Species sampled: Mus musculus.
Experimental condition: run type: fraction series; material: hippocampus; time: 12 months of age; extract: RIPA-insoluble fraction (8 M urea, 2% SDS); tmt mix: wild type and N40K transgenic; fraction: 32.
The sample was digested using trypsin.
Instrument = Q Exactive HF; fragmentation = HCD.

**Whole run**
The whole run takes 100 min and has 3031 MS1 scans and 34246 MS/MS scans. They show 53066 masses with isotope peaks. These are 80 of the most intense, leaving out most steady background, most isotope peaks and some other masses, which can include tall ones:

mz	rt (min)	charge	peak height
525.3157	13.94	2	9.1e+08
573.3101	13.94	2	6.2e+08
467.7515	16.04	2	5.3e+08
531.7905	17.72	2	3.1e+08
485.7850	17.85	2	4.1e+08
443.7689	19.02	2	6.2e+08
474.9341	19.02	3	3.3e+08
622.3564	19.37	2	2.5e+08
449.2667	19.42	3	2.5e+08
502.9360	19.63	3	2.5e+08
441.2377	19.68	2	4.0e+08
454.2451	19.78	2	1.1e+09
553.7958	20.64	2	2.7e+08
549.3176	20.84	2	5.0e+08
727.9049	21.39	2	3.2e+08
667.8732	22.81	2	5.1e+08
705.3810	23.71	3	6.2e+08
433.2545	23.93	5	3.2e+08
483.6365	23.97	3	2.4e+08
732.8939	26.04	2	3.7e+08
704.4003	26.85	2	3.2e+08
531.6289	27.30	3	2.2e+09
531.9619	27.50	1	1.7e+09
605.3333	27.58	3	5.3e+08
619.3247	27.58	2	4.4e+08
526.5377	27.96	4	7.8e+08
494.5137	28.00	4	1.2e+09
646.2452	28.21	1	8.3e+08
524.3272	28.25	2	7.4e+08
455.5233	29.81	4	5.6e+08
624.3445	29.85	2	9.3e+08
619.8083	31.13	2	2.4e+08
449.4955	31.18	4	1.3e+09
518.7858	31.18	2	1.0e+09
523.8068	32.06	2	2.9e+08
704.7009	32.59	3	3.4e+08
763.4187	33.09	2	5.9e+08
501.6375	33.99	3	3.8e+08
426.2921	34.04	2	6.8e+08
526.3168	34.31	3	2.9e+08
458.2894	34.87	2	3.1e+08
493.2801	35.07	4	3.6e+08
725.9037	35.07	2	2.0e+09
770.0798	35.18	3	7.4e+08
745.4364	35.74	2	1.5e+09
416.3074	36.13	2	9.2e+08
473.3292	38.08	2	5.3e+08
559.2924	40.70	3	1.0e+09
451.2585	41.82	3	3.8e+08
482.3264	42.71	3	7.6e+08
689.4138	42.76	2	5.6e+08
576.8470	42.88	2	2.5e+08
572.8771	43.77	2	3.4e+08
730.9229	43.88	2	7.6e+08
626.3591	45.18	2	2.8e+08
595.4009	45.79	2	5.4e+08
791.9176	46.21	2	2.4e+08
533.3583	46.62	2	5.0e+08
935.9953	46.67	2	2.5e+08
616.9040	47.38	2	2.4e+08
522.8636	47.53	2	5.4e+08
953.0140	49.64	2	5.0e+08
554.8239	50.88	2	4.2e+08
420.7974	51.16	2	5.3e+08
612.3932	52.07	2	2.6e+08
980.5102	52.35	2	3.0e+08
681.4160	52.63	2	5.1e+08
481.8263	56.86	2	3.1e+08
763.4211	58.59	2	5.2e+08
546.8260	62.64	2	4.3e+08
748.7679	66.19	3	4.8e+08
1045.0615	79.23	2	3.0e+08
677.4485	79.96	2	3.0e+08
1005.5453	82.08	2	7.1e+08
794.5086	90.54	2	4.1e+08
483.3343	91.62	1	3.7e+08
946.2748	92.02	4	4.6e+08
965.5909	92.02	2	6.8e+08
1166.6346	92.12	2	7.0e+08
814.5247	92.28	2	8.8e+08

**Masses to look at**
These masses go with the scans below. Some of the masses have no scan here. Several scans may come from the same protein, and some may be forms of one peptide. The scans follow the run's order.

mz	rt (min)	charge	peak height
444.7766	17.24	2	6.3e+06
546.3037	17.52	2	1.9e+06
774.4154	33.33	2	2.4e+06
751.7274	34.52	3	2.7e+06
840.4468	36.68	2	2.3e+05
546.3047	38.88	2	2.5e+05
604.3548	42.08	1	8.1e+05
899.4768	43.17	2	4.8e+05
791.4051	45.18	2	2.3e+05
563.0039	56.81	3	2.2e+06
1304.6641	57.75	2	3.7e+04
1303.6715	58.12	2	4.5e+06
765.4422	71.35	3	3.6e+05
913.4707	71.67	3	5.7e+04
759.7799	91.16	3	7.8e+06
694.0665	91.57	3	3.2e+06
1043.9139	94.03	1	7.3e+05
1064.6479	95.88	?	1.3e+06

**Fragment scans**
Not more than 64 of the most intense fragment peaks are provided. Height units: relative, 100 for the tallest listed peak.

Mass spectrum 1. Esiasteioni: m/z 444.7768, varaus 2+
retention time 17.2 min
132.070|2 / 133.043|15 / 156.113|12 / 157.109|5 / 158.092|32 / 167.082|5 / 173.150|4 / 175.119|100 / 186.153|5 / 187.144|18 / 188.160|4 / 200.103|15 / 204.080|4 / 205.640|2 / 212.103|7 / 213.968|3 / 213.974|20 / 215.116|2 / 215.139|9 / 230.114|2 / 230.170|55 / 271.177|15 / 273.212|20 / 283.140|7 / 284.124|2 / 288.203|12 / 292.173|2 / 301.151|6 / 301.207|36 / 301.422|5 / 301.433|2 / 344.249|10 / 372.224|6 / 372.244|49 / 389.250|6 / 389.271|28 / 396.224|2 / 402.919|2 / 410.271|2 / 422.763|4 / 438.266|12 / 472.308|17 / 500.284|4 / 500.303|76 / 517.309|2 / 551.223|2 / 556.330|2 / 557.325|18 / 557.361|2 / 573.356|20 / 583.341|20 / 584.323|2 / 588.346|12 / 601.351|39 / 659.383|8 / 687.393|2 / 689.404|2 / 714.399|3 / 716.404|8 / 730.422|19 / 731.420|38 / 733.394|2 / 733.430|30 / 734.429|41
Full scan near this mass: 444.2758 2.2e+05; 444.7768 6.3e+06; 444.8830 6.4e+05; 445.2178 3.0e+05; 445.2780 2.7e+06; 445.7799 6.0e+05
Match: [TMT6plex]-AASAALR - very low
Peak identities: {"157.109": "y1-H2O", "158.092": "y1-NH3", "175.119": "y1", "212.103": "internal-ASA-H2O", "230.114": "internal-ASA", "230.170": "whole tag", "271.177": "y2-NH3", "273.212": "a1", "288.203": "y2", "301.151": "internal-ASAA", "301.207": "b1", "344.249": "a2", "372.244": "b2", "500.284": "y5-NH3", "517.309": "y5", "573.356": "a5", "583.341": "b5-H2O", "588.346": "y6", "601.351": "b5"}

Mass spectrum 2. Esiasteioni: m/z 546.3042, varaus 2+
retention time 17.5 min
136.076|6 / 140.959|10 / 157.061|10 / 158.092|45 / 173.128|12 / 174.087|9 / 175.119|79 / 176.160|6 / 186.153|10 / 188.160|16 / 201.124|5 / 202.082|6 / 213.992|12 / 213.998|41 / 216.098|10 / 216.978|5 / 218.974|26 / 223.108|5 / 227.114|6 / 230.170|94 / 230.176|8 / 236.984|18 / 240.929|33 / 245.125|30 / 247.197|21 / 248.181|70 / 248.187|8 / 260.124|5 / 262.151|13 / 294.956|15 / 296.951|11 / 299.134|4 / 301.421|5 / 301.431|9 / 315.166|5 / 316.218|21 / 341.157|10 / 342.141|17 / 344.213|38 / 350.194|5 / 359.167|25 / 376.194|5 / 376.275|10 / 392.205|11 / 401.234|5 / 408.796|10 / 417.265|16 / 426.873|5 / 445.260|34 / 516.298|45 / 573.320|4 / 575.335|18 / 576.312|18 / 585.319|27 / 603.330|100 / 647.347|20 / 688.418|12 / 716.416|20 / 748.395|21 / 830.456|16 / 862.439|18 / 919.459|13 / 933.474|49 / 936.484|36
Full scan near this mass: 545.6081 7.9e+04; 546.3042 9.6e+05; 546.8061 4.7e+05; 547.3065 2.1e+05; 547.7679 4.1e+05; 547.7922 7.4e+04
Match: [TMT6plex]-NTASLNSR - high
Peak identities: {"158.092": "y1-NH3", "173.128": "internal-SL-CO", "174.087": "internal-NS-CO", "175.119": "y1", "201.124": "internal-SL", "202.082": "internal-NS", "230.170": "whole tag", "245.125": "y2-NH3", "260.124": "internal-TAS", "262.151": "y2", "315.166": "internal-SLN", "316.218": "a1", "344.213": "b1", "359.167": "y3-NH3", "376.194": "y3", "417.265": "a2", "445.260": "b2", "516.298": "b3", "575.335": "a4", "576.312": "y5", "585.319": "b4-H2O", "603.330": "b4", "647.347": "y6", "688.418": "a5", "716.416": "b5", "748.395": "y7", "830.456": "b6"}

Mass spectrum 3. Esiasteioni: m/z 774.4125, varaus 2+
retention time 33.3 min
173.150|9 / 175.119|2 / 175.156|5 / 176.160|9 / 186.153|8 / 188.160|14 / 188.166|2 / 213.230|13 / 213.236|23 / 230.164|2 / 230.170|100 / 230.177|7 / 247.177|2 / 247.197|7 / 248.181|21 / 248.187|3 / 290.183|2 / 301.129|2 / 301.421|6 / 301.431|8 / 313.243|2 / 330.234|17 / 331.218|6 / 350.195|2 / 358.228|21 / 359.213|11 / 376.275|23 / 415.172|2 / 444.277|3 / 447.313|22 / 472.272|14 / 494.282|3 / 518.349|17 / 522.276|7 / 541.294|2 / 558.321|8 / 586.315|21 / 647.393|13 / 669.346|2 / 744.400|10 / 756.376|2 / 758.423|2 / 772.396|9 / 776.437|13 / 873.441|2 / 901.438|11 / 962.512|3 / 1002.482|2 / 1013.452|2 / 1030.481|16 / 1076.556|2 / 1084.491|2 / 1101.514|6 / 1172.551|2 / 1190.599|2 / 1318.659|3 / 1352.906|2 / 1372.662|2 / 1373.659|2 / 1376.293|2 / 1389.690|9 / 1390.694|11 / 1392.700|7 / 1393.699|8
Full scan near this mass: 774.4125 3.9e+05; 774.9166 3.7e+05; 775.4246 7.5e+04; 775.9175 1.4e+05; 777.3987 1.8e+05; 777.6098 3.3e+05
Match: [TMT6plex]-QNNWEEAAK[TMT6plex] - high
Peak identities: {"230.170": "whole tag", "301.129": "internal-NW", "330.234": "a1", "358.228": "b1", "376.275": "y1", "415.172": "internal-NNW", "444.277": "a2", "447.313": "y2", "472.272": "b2", "518.349": "y3", "558.321": "a3", "586.315": "b3", "647.393": "y4", "744.400": "a4", "758.423": "y5-H2O", "772.396": "b4", "776.437": "y5", "873.441": "a5", "901.438": "b5", "962.512": "y6", "1002.482": "a6", "1013.452": "b6-NH3", "1030.481": "b6", "1076.556": "y7", "1084.491": "b7-NH3", "1101.514": "b7", "1172.551": "b8", "1190.599": "y8"}

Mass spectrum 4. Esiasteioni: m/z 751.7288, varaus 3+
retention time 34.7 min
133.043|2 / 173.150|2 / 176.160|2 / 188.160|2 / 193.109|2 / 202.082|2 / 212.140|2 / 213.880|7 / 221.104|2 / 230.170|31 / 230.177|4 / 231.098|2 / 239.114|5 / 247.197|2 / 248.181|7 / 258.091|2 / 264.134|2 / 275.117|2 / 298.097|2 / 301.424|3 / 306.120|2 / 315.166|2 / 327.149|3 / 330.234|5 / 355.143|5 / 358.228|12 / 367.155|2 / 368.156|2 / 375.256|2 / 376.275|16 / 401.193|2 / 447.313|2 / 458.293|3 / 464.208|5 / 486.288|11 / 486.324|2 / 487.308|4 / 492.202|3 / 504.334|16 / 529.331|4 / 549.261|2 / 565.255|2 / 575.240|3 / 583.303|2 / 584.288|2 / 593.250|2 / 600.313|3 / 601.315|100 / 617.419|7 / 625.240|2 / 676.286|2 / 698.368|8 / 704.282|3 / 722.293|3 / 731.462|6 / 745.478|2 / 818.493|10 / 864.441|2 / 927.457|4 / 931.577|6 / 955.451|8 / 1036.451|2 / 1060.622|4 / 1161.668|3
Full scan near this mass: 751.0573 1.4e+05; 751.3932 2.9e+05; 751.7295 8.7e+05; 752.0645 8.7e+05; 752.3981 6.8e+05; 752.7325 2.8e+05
Match: [TMT6plex]-QQDPPC[Carbamidomethyl]HTELSNIQK[TMT6plex] - high
Peak identities: {"133.043": "C(cam) immonium", "202.082": "internal-SN", "221.104": "internal-HT-H2O", "230.170": "whole tag", "231.098": "internal-TE", "239.114": "internal-HT", "258.091": "internal-PC[Carbamidomethyl]", "298.097": "internal-C[Carbamidomethyl]H", "315.166": "internal-LSN", "330.234": "a1", "355.143": "internal-PPC[Carbamidomethyl]", "358.228": "b1", "368.156": "internal-HTE", "376.275": "y1", "458.293": "a2", "486.288": "b2", "486.324": "y2-H2O", "487.308": "y2-NH3", "492.202": "internal-PPC[Carbamidomethyl]H", "504.334": "y2", "583.303": "b3-H2O", "584.288": "b3-NH3", "593.250": "internal-PPC[Carbamidomethyl]HT", "601.315": "b3", "617.419": "y3", "625.240": "internal-PC[Carbamidomethyl]HTE", "698.368": "b4", "722.293": "internal-PPC[Carbamidomethyl]HTE", "731.462": "y4", "818.493": "y5", "927.457": "a6", "931.577": "y6", "955.451": "b6", "1060.622": "y7", "1161.668": "y8"}

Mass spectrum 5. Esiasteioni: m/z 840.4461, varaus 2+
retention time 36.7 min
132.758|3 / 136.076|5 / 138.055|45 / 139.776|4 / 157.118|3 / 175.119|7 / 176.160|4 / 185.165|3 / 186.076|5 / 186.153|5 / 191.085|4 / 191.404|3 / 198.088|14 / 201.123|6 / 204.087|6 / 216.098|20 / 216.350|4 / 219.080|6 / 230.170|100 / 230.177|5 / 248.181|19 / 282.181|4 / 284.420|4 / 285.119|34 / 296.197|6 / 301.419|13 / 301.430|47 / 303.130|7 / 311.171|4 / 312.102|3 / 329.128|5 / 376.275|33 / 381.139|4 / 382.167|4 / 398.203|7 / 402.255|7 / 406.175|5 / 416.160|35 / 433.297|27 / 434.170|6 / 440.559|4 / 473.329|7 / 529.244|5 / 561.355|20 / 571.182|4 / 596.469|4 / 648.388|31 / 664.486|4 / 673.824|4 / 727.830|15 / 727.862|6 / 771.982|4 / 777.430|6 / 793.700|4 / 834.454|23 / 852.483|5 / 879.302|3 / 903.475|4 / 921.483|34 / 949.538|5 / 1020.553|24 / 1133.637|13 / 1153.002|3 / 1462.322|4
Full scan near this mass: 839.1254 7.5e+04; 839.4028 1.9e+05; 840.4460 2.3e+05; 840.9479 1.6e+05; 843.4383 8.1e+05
Match: MSQSIIVSGESGAGK[TMT6plex] - high
Peak identities: {"191.085": "a2", "198.088": "internal-SGA-H2O", "216.098": "internal-SGA", "219.080": "b2", "230.170": "whole tag", "285.119": "internal-SQS-H2O", "303.130": "internal-SQS", "329.128": "b3-H2O", "376.275": "y1", "406.175": "a4", "416.160": "b4-H2O", "433.297": "y2", "434.170": "b4", "529.244": "b5-H2O", "561.355": "y4", "648.388": "y5", "777.430": "y6", "834.454": "y7", "921.483": "y8", "1020.553": "y9", "1133.637": "y10"}

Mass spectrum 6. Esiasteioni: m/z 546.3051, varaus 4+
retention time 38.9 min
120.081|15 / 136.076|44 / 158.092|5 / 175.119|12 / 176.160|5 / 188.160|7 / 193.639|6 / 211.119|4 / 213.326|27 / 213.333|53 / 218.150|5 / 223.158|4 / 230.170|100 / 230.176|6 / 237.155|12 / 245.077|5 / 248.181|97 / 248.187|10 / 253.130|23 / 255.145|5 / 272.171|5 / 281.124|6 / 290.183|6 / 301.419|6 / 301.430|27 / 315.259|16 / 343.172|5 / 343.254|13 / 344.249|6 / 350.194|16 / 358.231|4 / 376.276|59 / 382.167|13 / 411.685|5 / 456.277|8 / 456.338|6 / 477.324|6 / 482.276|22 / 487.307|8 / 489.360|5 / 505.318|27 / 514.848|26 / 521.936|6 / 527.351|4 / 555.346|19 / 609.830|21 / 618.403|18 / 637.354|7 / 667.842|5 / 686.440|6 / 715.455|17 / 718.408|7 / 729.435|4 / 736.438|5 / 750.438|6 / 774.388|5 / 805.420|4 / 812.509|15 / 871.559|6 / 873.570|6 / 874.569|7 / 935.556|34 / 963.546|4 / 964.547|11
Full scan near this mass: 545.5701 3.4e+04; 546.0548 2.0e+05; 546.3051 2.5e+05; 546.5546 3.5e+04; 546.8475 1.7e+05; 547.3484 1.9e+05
Match: [TMT6plex]-RSVYIDARDEELEK[TMT6plex] via the M+1 peak - high
Peak identities: {"136.076": "Y immonium", "193.639": "b1++", "230.170": "whole tag", "237.155": "b2++", "343.172": "internal-DAR", "376.276": "y1", "456.277": "b2-NH3", "482.276": "b6++", "487.307": "y2-H2O", "505.318": "y2", "521.936": "b11+++", "555.346": "b3-NH3", "609.830": "y8++", "618.403": "y3", "718.408": "b4-NH3", "729.435": "y4-H2O", "805.420": "y11++", "935.556": "a6", "963.546": "b6", "964.547": "b6 13C"}

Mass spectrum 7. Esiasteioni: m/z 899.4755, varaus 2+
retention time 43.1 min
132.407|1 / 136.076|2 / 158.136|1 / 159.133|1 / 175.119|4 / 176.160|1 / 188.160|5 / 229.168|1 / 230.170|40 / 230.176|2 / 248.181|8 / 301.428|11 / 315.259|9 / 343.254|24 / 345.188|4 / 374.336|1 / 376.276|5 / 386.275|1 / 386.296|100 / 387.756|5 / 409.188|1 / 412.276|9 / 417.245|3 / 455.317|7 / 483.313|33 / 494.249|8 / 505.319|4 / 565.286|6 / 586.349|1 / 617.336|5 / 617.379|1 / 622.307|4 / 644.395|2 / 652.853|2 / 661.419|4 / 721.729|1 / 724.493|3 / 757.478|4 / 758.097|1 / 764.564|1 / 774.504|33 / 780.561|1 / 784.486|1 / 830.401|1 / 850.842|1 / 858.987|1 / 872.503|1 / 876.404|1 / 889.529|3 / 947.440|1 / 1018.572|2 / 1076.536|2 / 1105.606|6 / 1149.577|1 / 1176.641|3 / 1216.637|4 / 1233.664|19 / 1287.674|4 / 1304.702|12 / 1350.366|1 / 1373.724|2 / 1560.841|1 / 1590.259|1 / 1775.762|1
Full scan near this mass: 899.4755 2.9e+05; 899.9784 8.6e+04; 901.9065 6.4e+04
Match: [TMT6plex]-LC[Trioxidation]AGASEDIREK[TMT6plex] - fairly high
Peak identities: {"230.170": "whole tag", "315.259": "a1", "343.254": "b1", "376.276": "y1", "494.249": "b2", "505.319": "y2", "565.286": "b3", "617.336": "y9++", "622.307": "b4", "644.395": "y3-NH3", "652.853": "y10++", "661.419": "y3", "757.478": "y4-NH3", "774.504": "y4", "872.503": "y5-NH3", "889.529": "y5", "1018.572": "y6", "1105.606": "y7", "1176.641": "y8", "1216.637": "y9-NH3", "1233.664": "y9", "1287.674": "y10-NH3", "1304.702": "y10"}

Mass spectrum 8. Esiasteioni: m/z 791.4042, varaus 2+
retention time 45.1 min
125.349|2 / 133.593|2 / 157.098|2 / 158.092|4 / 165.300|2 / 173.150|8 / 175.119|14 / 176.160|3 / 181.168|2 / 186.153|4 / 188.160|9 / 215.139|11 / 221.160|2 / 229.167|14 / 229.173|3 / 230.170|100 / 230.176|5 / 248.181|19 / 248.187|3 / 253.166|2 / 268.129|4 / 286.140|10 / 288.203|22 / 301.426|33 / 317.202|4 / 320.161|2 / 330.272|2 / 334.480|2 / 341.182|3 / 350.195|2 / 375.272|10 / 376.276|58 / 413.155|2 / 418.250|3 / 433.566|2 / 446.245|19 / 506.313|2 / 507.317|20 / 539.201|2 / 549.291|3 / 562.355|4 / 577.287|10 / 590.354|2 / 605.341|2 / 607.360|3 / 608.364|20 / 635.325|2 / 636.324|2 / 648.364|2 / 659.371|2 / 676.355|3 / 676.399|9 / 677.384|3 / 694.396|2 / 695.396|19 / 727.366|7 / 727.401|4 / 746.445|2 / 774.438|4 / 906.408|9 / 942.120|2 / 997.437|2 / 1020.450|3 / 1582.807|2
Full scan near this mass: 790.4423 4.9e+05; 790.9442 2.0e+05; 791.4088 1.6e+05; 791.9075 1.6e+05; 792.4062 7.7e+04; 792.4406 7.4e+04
Match: [TMT6plex]-SEMVDDNWK[TMT6plex] - high
Peak identities: {"230.170": "whole tag", "317.202": "b1", "376.276": "y1", "418.250": "a2", "446.245": "b2", "549.291": "a3", "562.355": "y2", "577.287": "b3", "648.364": "a4", "659.371": "y3-NH3", "676.355": "b4", "676.399": "y3", "906.408": "b6", "1020.450": "b7"}

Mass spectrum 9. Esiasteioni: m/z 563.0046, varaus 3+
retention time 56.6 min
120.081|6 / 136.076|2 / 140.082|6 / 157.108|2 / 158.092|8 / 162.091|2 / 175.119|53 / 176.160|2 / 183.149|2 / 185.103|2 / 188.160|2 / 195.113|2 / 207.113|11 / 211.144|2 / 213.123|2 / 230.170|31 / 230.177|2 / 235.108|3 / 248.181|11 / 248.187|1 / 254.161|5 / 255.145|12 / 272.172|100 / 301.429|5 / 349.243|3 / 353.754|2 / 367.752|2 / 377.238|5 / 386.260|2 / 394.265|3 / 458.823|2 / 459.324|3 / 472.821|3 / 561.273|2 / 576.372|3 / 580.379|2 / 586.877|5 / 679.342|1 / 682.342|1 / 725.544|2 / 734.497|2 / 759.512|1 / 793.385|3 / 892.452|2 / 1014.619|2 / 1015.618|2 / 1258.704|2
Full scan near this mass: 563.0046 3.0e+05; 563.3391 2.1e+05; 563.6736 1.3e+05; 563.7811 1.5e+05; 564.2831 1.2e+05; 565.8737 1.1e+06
Match: [TMT6plex]-FK[TMT6plex]PLLDAGDPR - high
Peak identities: {"120.081": "F immonium", "157.108": "y1-H2O", "158.092": "y1-NH3", "175.119": "y1", "183.149": "internal-PL-CO", "211.144": "internal-PL", "230.170": "whole tag", "254.161": "y2-H2O", "255.145": "y2-NH3", "272.172": "y2", "349.243": "a1", "367.752": "b2++", "377.238": "b1", "472.821": "b4++", "586.877": "b6++", "734.497": "b2"}

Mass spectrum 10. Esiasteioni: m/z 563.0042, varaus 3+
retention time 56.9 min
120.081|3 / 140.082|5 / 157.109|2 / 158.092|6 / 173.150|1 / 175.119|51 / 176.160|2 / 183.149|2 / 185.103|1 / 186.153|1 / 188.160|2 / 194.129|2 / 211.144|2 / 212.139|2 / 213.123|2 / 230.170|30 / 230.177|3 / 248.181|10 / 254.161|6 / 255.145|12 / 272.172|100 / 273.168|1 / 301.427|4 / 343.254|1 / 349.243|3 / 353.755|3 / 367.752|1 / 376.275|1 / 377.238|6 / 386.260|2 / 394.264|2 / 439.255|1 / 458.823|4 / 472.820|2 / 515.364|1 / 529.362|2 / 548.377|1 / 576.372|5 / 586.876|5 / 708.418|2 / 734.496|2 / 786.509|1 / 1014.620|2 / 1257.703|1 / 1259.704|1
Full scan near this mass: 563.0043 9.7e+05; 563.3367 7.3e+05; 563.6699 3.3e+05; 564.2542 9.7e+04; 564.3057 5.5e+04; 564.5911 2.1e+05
Same precursor as scan 9 and at about the same time. Recurring here: that scan's b1, b2, b2++, b4++, b6++, y1 and y2.
Match: [TMT6plex]-FK[TMT6plex]PLLDAGDPR - high
Peak identities: {"120.081": "F immonium", "157.109": "y1-H2O", "158.092": "y1-NH3", "175.119": "y1", "183.149": "internal-PL-CO", "211.144": "internal-PL", "230.170": "whole tag", "254.161": "y2-H2O", "255.145": "y2-NH3", "272.172": "y2", "349.243": "a1", "367.752": "b2++", "377.238": "b1", "439.255": "internal-PLLD", "472.820": "b4++", "529.362": "b5++", "586.876": "b6++", "708.418": "b9++", "734.496": "b2"}

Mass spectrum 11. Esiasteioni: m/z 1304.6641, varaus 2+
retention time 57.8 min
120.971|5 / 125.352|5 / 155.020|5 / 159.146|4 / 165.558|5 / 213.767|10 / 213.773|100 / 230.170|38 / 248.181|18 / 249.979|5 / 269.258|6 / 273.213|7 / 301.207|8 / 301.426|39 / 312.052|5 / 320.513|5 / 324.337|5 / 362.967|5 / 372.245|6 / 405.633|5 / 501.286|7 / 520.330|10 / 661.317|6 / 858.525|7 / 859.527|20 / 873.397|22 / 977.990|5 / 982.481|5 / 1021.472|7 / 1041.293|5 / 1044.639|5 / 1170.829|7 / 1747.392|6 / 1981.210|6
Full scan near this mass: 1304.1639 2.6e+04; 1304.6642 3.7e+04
Match: [TMT6plex]-AAEC[Carbamidomethyl]PDFPVSSAEGTPIQGSK[TMT6plex] via the M+2 peak - fairly high
Peak identities: {"230.170": "whole tag", "273.213": "a1", "301.207": "b1", "372.245": "b2", "501.286": "b3", "520.330": "y3", "661.317": "b4", "858.525": "y6", "859.527": "y6 13C", "873.397": "b6"}

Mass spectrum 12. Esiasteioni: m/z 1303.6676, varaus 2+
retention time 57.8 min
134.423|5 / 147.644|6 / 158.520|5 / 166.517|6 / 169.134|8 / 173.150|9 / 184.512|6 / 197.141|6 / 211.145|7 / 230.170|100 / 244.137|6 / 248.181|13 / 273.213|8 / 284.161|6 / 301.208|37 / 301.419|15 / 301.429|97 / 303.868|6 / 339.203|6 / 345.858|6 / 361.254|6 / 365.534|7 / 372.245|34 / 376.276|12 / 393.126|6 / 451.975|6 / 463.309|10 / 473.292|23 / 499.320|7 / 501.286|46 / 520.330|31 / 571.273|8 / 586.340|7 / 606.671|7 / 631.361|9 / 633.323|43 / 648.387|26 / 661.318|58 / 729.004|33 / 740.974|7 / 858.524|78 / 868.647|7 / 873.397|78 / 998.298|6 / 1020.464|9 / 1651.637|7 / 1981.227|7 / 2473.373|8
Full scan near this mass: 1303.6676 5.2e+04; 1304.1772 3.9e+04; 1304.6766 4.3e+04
Match: [TMT6plex]-AAEC[Carbamidomethyl]PDFPVSSAEGTPIQGSK[TMT6plex] - high
Peak identities: {"211.145": "internal-PI", "230.170": "whole tag", "273.213": "a1", "284.161": "internal-PVS", "301.208": "b1", "339.203": "internal-PIQ", "372.245": "b2", "376.276": "y1", "463.309": "y2", "473.292": "a3", "501.286": "b3", "520.330": "y3", "571.273": "internal-PVSSAE", "631.361": "y4-NH3", "633.323": "a4", "648.387": "y4", "661.318": "b4", "858.524": "y6", "873.397": "b6", "1020.464": "b7"}

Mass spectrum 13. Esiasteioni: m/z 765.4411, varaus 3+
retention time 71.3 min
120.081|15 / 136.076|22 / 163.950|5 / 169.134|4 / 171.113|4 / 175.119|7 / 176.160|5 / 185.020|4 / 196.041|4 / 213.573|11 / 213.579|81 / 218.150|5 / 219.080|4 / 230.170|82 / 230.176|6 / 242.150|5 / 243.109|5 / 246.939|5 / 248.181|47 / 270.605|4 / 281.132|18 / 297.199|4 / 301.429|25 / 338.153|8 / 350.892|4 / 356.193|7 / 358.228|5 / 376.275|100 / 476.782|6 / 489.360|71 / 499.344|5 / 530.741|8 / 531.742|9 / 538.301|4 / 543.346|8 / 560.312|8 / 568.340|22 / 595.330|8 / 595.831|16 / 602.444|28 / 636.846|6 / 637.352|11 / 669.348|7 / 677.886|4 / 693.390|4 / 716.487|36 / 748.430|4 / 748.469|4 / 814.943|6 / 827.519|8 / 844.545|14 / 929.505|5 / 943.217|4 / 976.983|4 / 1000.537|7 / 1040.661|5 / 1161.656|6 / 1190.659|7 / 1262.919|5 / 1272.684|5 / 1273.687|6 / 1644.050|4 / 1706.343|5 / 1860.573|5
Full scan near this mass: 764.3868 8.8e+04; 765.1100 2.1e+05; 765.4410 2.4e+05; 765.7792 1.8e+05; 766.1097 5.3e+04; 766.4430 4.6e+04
Match: [TMT6plex]-QARPTYATAM[Oxidation]LQNLLK[TMT6plex] via the M+1 peak - low; [TMT6plex]-Q[Deamidated]ARPTYATAM[Oxidation]LQNLLK[TMT6plex] - very low
Peak identities for the first candidate: {"136.076": "Y immonium", "230.170": "whole tag", "356.193": "internal-LQN", "358.228": "b1", "376.275": "y1", "489.360": "y2", "568.340": "b3-NH3", "595.330": "b9++", "595.831": "b9++ 13C", "602.444": "y3", "716.487": "y4", "827.519": "y5-NH3", "844.545": "y5", "929.505": "b6-NH3", "1000.537": "b7-NH3", "1040.661": "y7-CH4SO", "1272.684": "b10-CH4SO", "1273.687": "b10-CH4SO 13C"}

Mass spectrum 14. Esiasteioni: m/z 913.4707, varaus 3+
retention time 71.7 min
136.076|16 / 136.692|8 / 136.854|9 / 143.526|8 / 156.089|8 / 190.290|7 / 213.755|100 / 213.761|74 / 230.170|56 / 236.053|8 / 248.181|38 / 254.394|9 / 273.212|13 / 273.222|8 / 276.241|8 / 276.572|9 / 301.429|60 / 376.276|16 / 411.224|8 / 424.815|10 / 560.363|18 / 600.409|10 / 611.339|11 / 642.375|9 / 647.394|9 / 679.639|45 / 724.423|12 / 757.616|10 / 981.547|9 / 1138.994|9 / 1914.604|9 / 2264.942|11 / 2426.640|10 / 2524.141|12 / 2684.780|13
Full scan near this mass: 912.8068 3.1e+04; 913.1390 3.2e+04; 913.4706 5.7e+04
Match: [TMT6plex]-AYFLDGTSSVTVHSM[Oxidation]FTSPSK[TMT6plex] via the M+2 peak - fairly high
Peak identities: {"136.076": "Y immonium", "230.170": "whole tag", "273.212": "a1", "376.276": "y1", "560.363": "y3", "611.339": "b3", "647.394": "y4", "724.423": "b4"}

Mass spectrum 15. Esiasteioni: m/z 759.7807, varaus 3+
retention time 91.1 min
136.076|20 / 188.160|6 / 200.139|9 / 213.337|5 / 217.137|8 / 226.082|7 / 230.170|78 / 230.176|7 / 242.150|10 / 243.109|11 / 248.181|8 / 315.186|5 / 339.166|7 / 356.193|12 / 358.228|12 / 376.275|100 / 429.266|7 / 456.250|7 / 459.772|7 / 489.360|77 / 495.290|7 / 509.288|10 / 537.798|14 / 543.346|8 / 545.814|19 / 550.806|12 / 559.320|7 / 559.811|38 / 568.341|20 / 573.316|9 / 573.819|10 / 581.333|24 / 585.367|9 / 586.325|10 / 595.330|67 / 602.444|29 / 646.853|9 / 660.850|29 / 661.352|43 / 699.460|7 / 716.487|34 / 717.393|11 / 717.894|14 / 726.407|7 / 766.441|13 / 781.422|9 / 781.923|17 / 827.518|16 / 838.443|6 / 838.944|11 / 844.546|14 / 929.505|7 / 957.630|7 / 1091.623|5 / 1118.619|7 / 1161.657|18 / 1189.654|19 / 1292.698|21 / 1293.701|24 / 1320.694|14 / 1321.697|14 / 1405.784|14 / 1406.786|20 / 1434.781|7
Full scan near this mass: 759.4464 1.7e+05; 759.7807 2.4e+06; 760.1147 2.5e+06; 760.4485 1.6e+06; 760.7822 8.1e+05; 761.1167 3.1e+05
Match: [TMT6plex]-QARPTYATAMLQNLLK[TMT6plex] - high
Peak identities: {"136.076": "Y immonium", "230.170": "whole tag", "242.150": "internal-LQ", "243.109": "internal-QN", "356.193": "internal-LQN", "358.228": "b1", "376.275": "y1", "429.266": "b2", "489.360": "y2", "509.288": "b7++", "550.806": "b8-H2O++", "559.811": "b8++", "568.341": "b3-NH3", "585.367": "b3", "586.325": "b9-H2O++", "595.330": "b9++", "602.444": "y3", "660.850": "b10++", "661.352": "b10++ 13C", "699.460": "y4-NH3", "716.487": "y4", "717.393": "b11++", "717.894": "b11++ 13C", "766.441": "b5-NH3", "781.422": "b12++", "827.518": "y5-NH3", "838.443": "b13++", "838.944": "b13++ 13C", "844.546": "y5", "929.505": "b6-NH3", "957.630": "y6", "1118.619": "b8", "1161.657": "a9", "1189.654": "b9", "1292.698": "a10", "1293.701": "a10 13C", "1320.694": "b10", "1321.697": "b10 13C"}

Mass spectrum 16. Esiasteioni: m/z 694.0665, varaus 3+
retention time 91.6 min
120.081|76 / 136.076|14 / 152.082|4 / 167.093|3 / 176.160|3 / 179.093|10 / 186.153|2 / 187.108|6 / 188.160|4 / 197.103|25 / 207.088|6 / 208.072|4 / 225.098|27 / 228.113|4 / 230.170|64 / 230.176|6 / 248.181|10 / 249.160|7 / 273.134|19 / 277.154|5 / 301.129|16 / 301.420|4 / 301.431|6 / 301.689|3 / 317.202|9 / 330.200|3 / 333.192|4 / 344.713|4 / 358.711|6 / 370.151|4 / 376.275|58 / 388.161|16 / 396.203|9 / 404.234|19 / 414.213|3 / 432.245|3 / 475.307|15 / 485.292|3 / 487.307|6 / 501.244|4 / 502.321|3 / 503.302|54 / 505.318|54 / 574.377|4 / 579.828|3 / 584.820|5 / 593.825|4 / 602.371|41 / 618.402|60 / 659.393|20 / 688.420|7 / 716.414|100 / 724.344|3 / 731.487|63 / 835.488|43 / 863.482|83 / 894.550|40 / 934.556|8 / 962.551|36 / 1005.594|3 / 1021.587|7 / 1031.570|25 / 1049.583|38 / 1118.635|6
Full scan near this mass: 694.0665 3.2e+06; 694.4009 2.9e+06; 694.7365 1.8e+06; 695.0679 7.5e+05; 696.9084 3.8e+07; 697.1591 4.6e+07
Match: [TMT6plex]-SSVVGGFVSHYLLEK[TMT6plex] - high
Peak identities: {"120.081": "F immonium", "136.076": "Y immonium", "187.108": "internal-SV", "197.103": "internal-SH-CO", "207.088": "internal-SH-H2O", "225.098": "internal-SH", "230.170": "whole tag", "249.160": "internal-YL-CO", "273.134": "internal-HY-CO", "277.154": "internal-YL", "301.129": "internal-HY", "317.202": "b1", "370.151": "internal-SHY-H2O", "376.275": "y1", "388.161": "internal-SHY", "404.234": "b2", "414.213": "internal-HYL", "475.307": "a3", "485.292": "b3-H2O", "487.307": "y2-H2O", "501.244": "internal-SHYL", "503.302": "b3", "505.318": "y2", "574.377": "a4", "584.820": "b10-H2O++", "593.825": "b10++", "602.371": "b4", "618.402": "y3", "659.393": "b5", "688.420": "a6", "716.414": "b6", "731.487": "y4", "835.488": "a7", "863.482": "b7", "894.550": "y5", "934.556": "a8", "962.551": "b8", "1021.587": "a9", "1031.570": "b9-H2O", "1049.583": "b9", "1118.635": "y7"}

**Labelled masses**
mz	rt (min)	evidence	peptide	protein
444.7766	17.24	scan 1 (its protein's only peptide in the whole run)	[TMT6plex]-AASAALR (only a guess)	Tarbp1 (or a close relative), if the peptide is right (rests on one peptide)
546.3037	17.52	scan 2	[TMT6plex]-NTASLNSR	Krit1
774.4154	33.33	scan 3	[TMT6plex]-QNNWEEAAK[TMT6plex]	Krit1
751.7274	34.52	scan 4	[TMT6plex]-QQDPPC[Carbamidomethyl]HTELSNIQK[TMT6plex]	Spock3
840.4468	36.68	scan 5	MSQSIIVSGESGAGK[TMT6plex]	Myo6
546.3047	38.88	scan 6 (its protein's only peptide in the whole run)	[TMT6plex]-RSVYIDARDEELEK[TMT6plex] via the M+1 peak	Zc3h15 (rests on one peptide)
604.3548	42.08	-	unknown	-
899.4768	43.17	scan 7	[TMT6plex]-LC[Trioxidation]AGASEDIREK[TMT6plex]	Myo6
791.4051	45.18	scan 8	[TMT6plex]-SEMVDDNWK[TMT6plex]	Enpep
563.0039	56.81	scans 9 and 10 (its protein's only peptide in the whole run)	[TMT6plex]-FK[TMT6plex]PLLDAGDPR	Sowaha (rests on one peptide)
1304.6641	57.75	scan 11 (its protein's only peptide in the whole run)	[TMT6plex]-AAEC[Carbamidomethyl]PDFPVSSAEGTPIQGSK[TMT6plex] via the M+2 peak	Dst (rests on one peptide)
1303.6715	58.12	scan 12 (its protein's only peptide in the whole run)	[TMT6plex]-AAEC[Carbamidomethyl]PDFPVSSAEGTPIQGSK[TMT6plex]	Dst (rests on one peptide)
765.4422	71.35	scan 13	[TMT6plex]-QARPTYATAM[Oxidation]LQNLLK[TMT6plex] via the M+1 peak (modification uncertain)	Myo6
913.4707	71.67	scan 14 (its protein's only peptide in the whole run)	[TMT6plex]-AYFLDGTSSVTVHSM[Oxidation]FTSPSK[TMT6plex] via the M+2 peak	Cd109 (rests on one peptide)
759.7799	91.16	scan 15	[TMT6plex]-QARPTYATAMLQNLLK[TMT6plex]	Myo6
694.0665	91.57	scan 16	[TMT6plex]-SSVVGGFVSHYLLEK[TMT6plex]	Myo6
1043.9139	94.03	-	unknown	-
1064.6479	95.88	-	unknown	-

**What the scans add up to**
- Scans 2 and 3: 2 peptides of Krev interaction trapped protein 1 (Krit1, Q6S5J6). These scans cover residues 19-26 and 401-409 of its 736 residues.
- Scans 5, 7, 13, 15 and 16: 4 peptides of Unconventional myosin-VI (Myo6, Q64331). These scans cover residues 143-157, 218-232, 251-262 and 1247-1262 of its 1262 residues.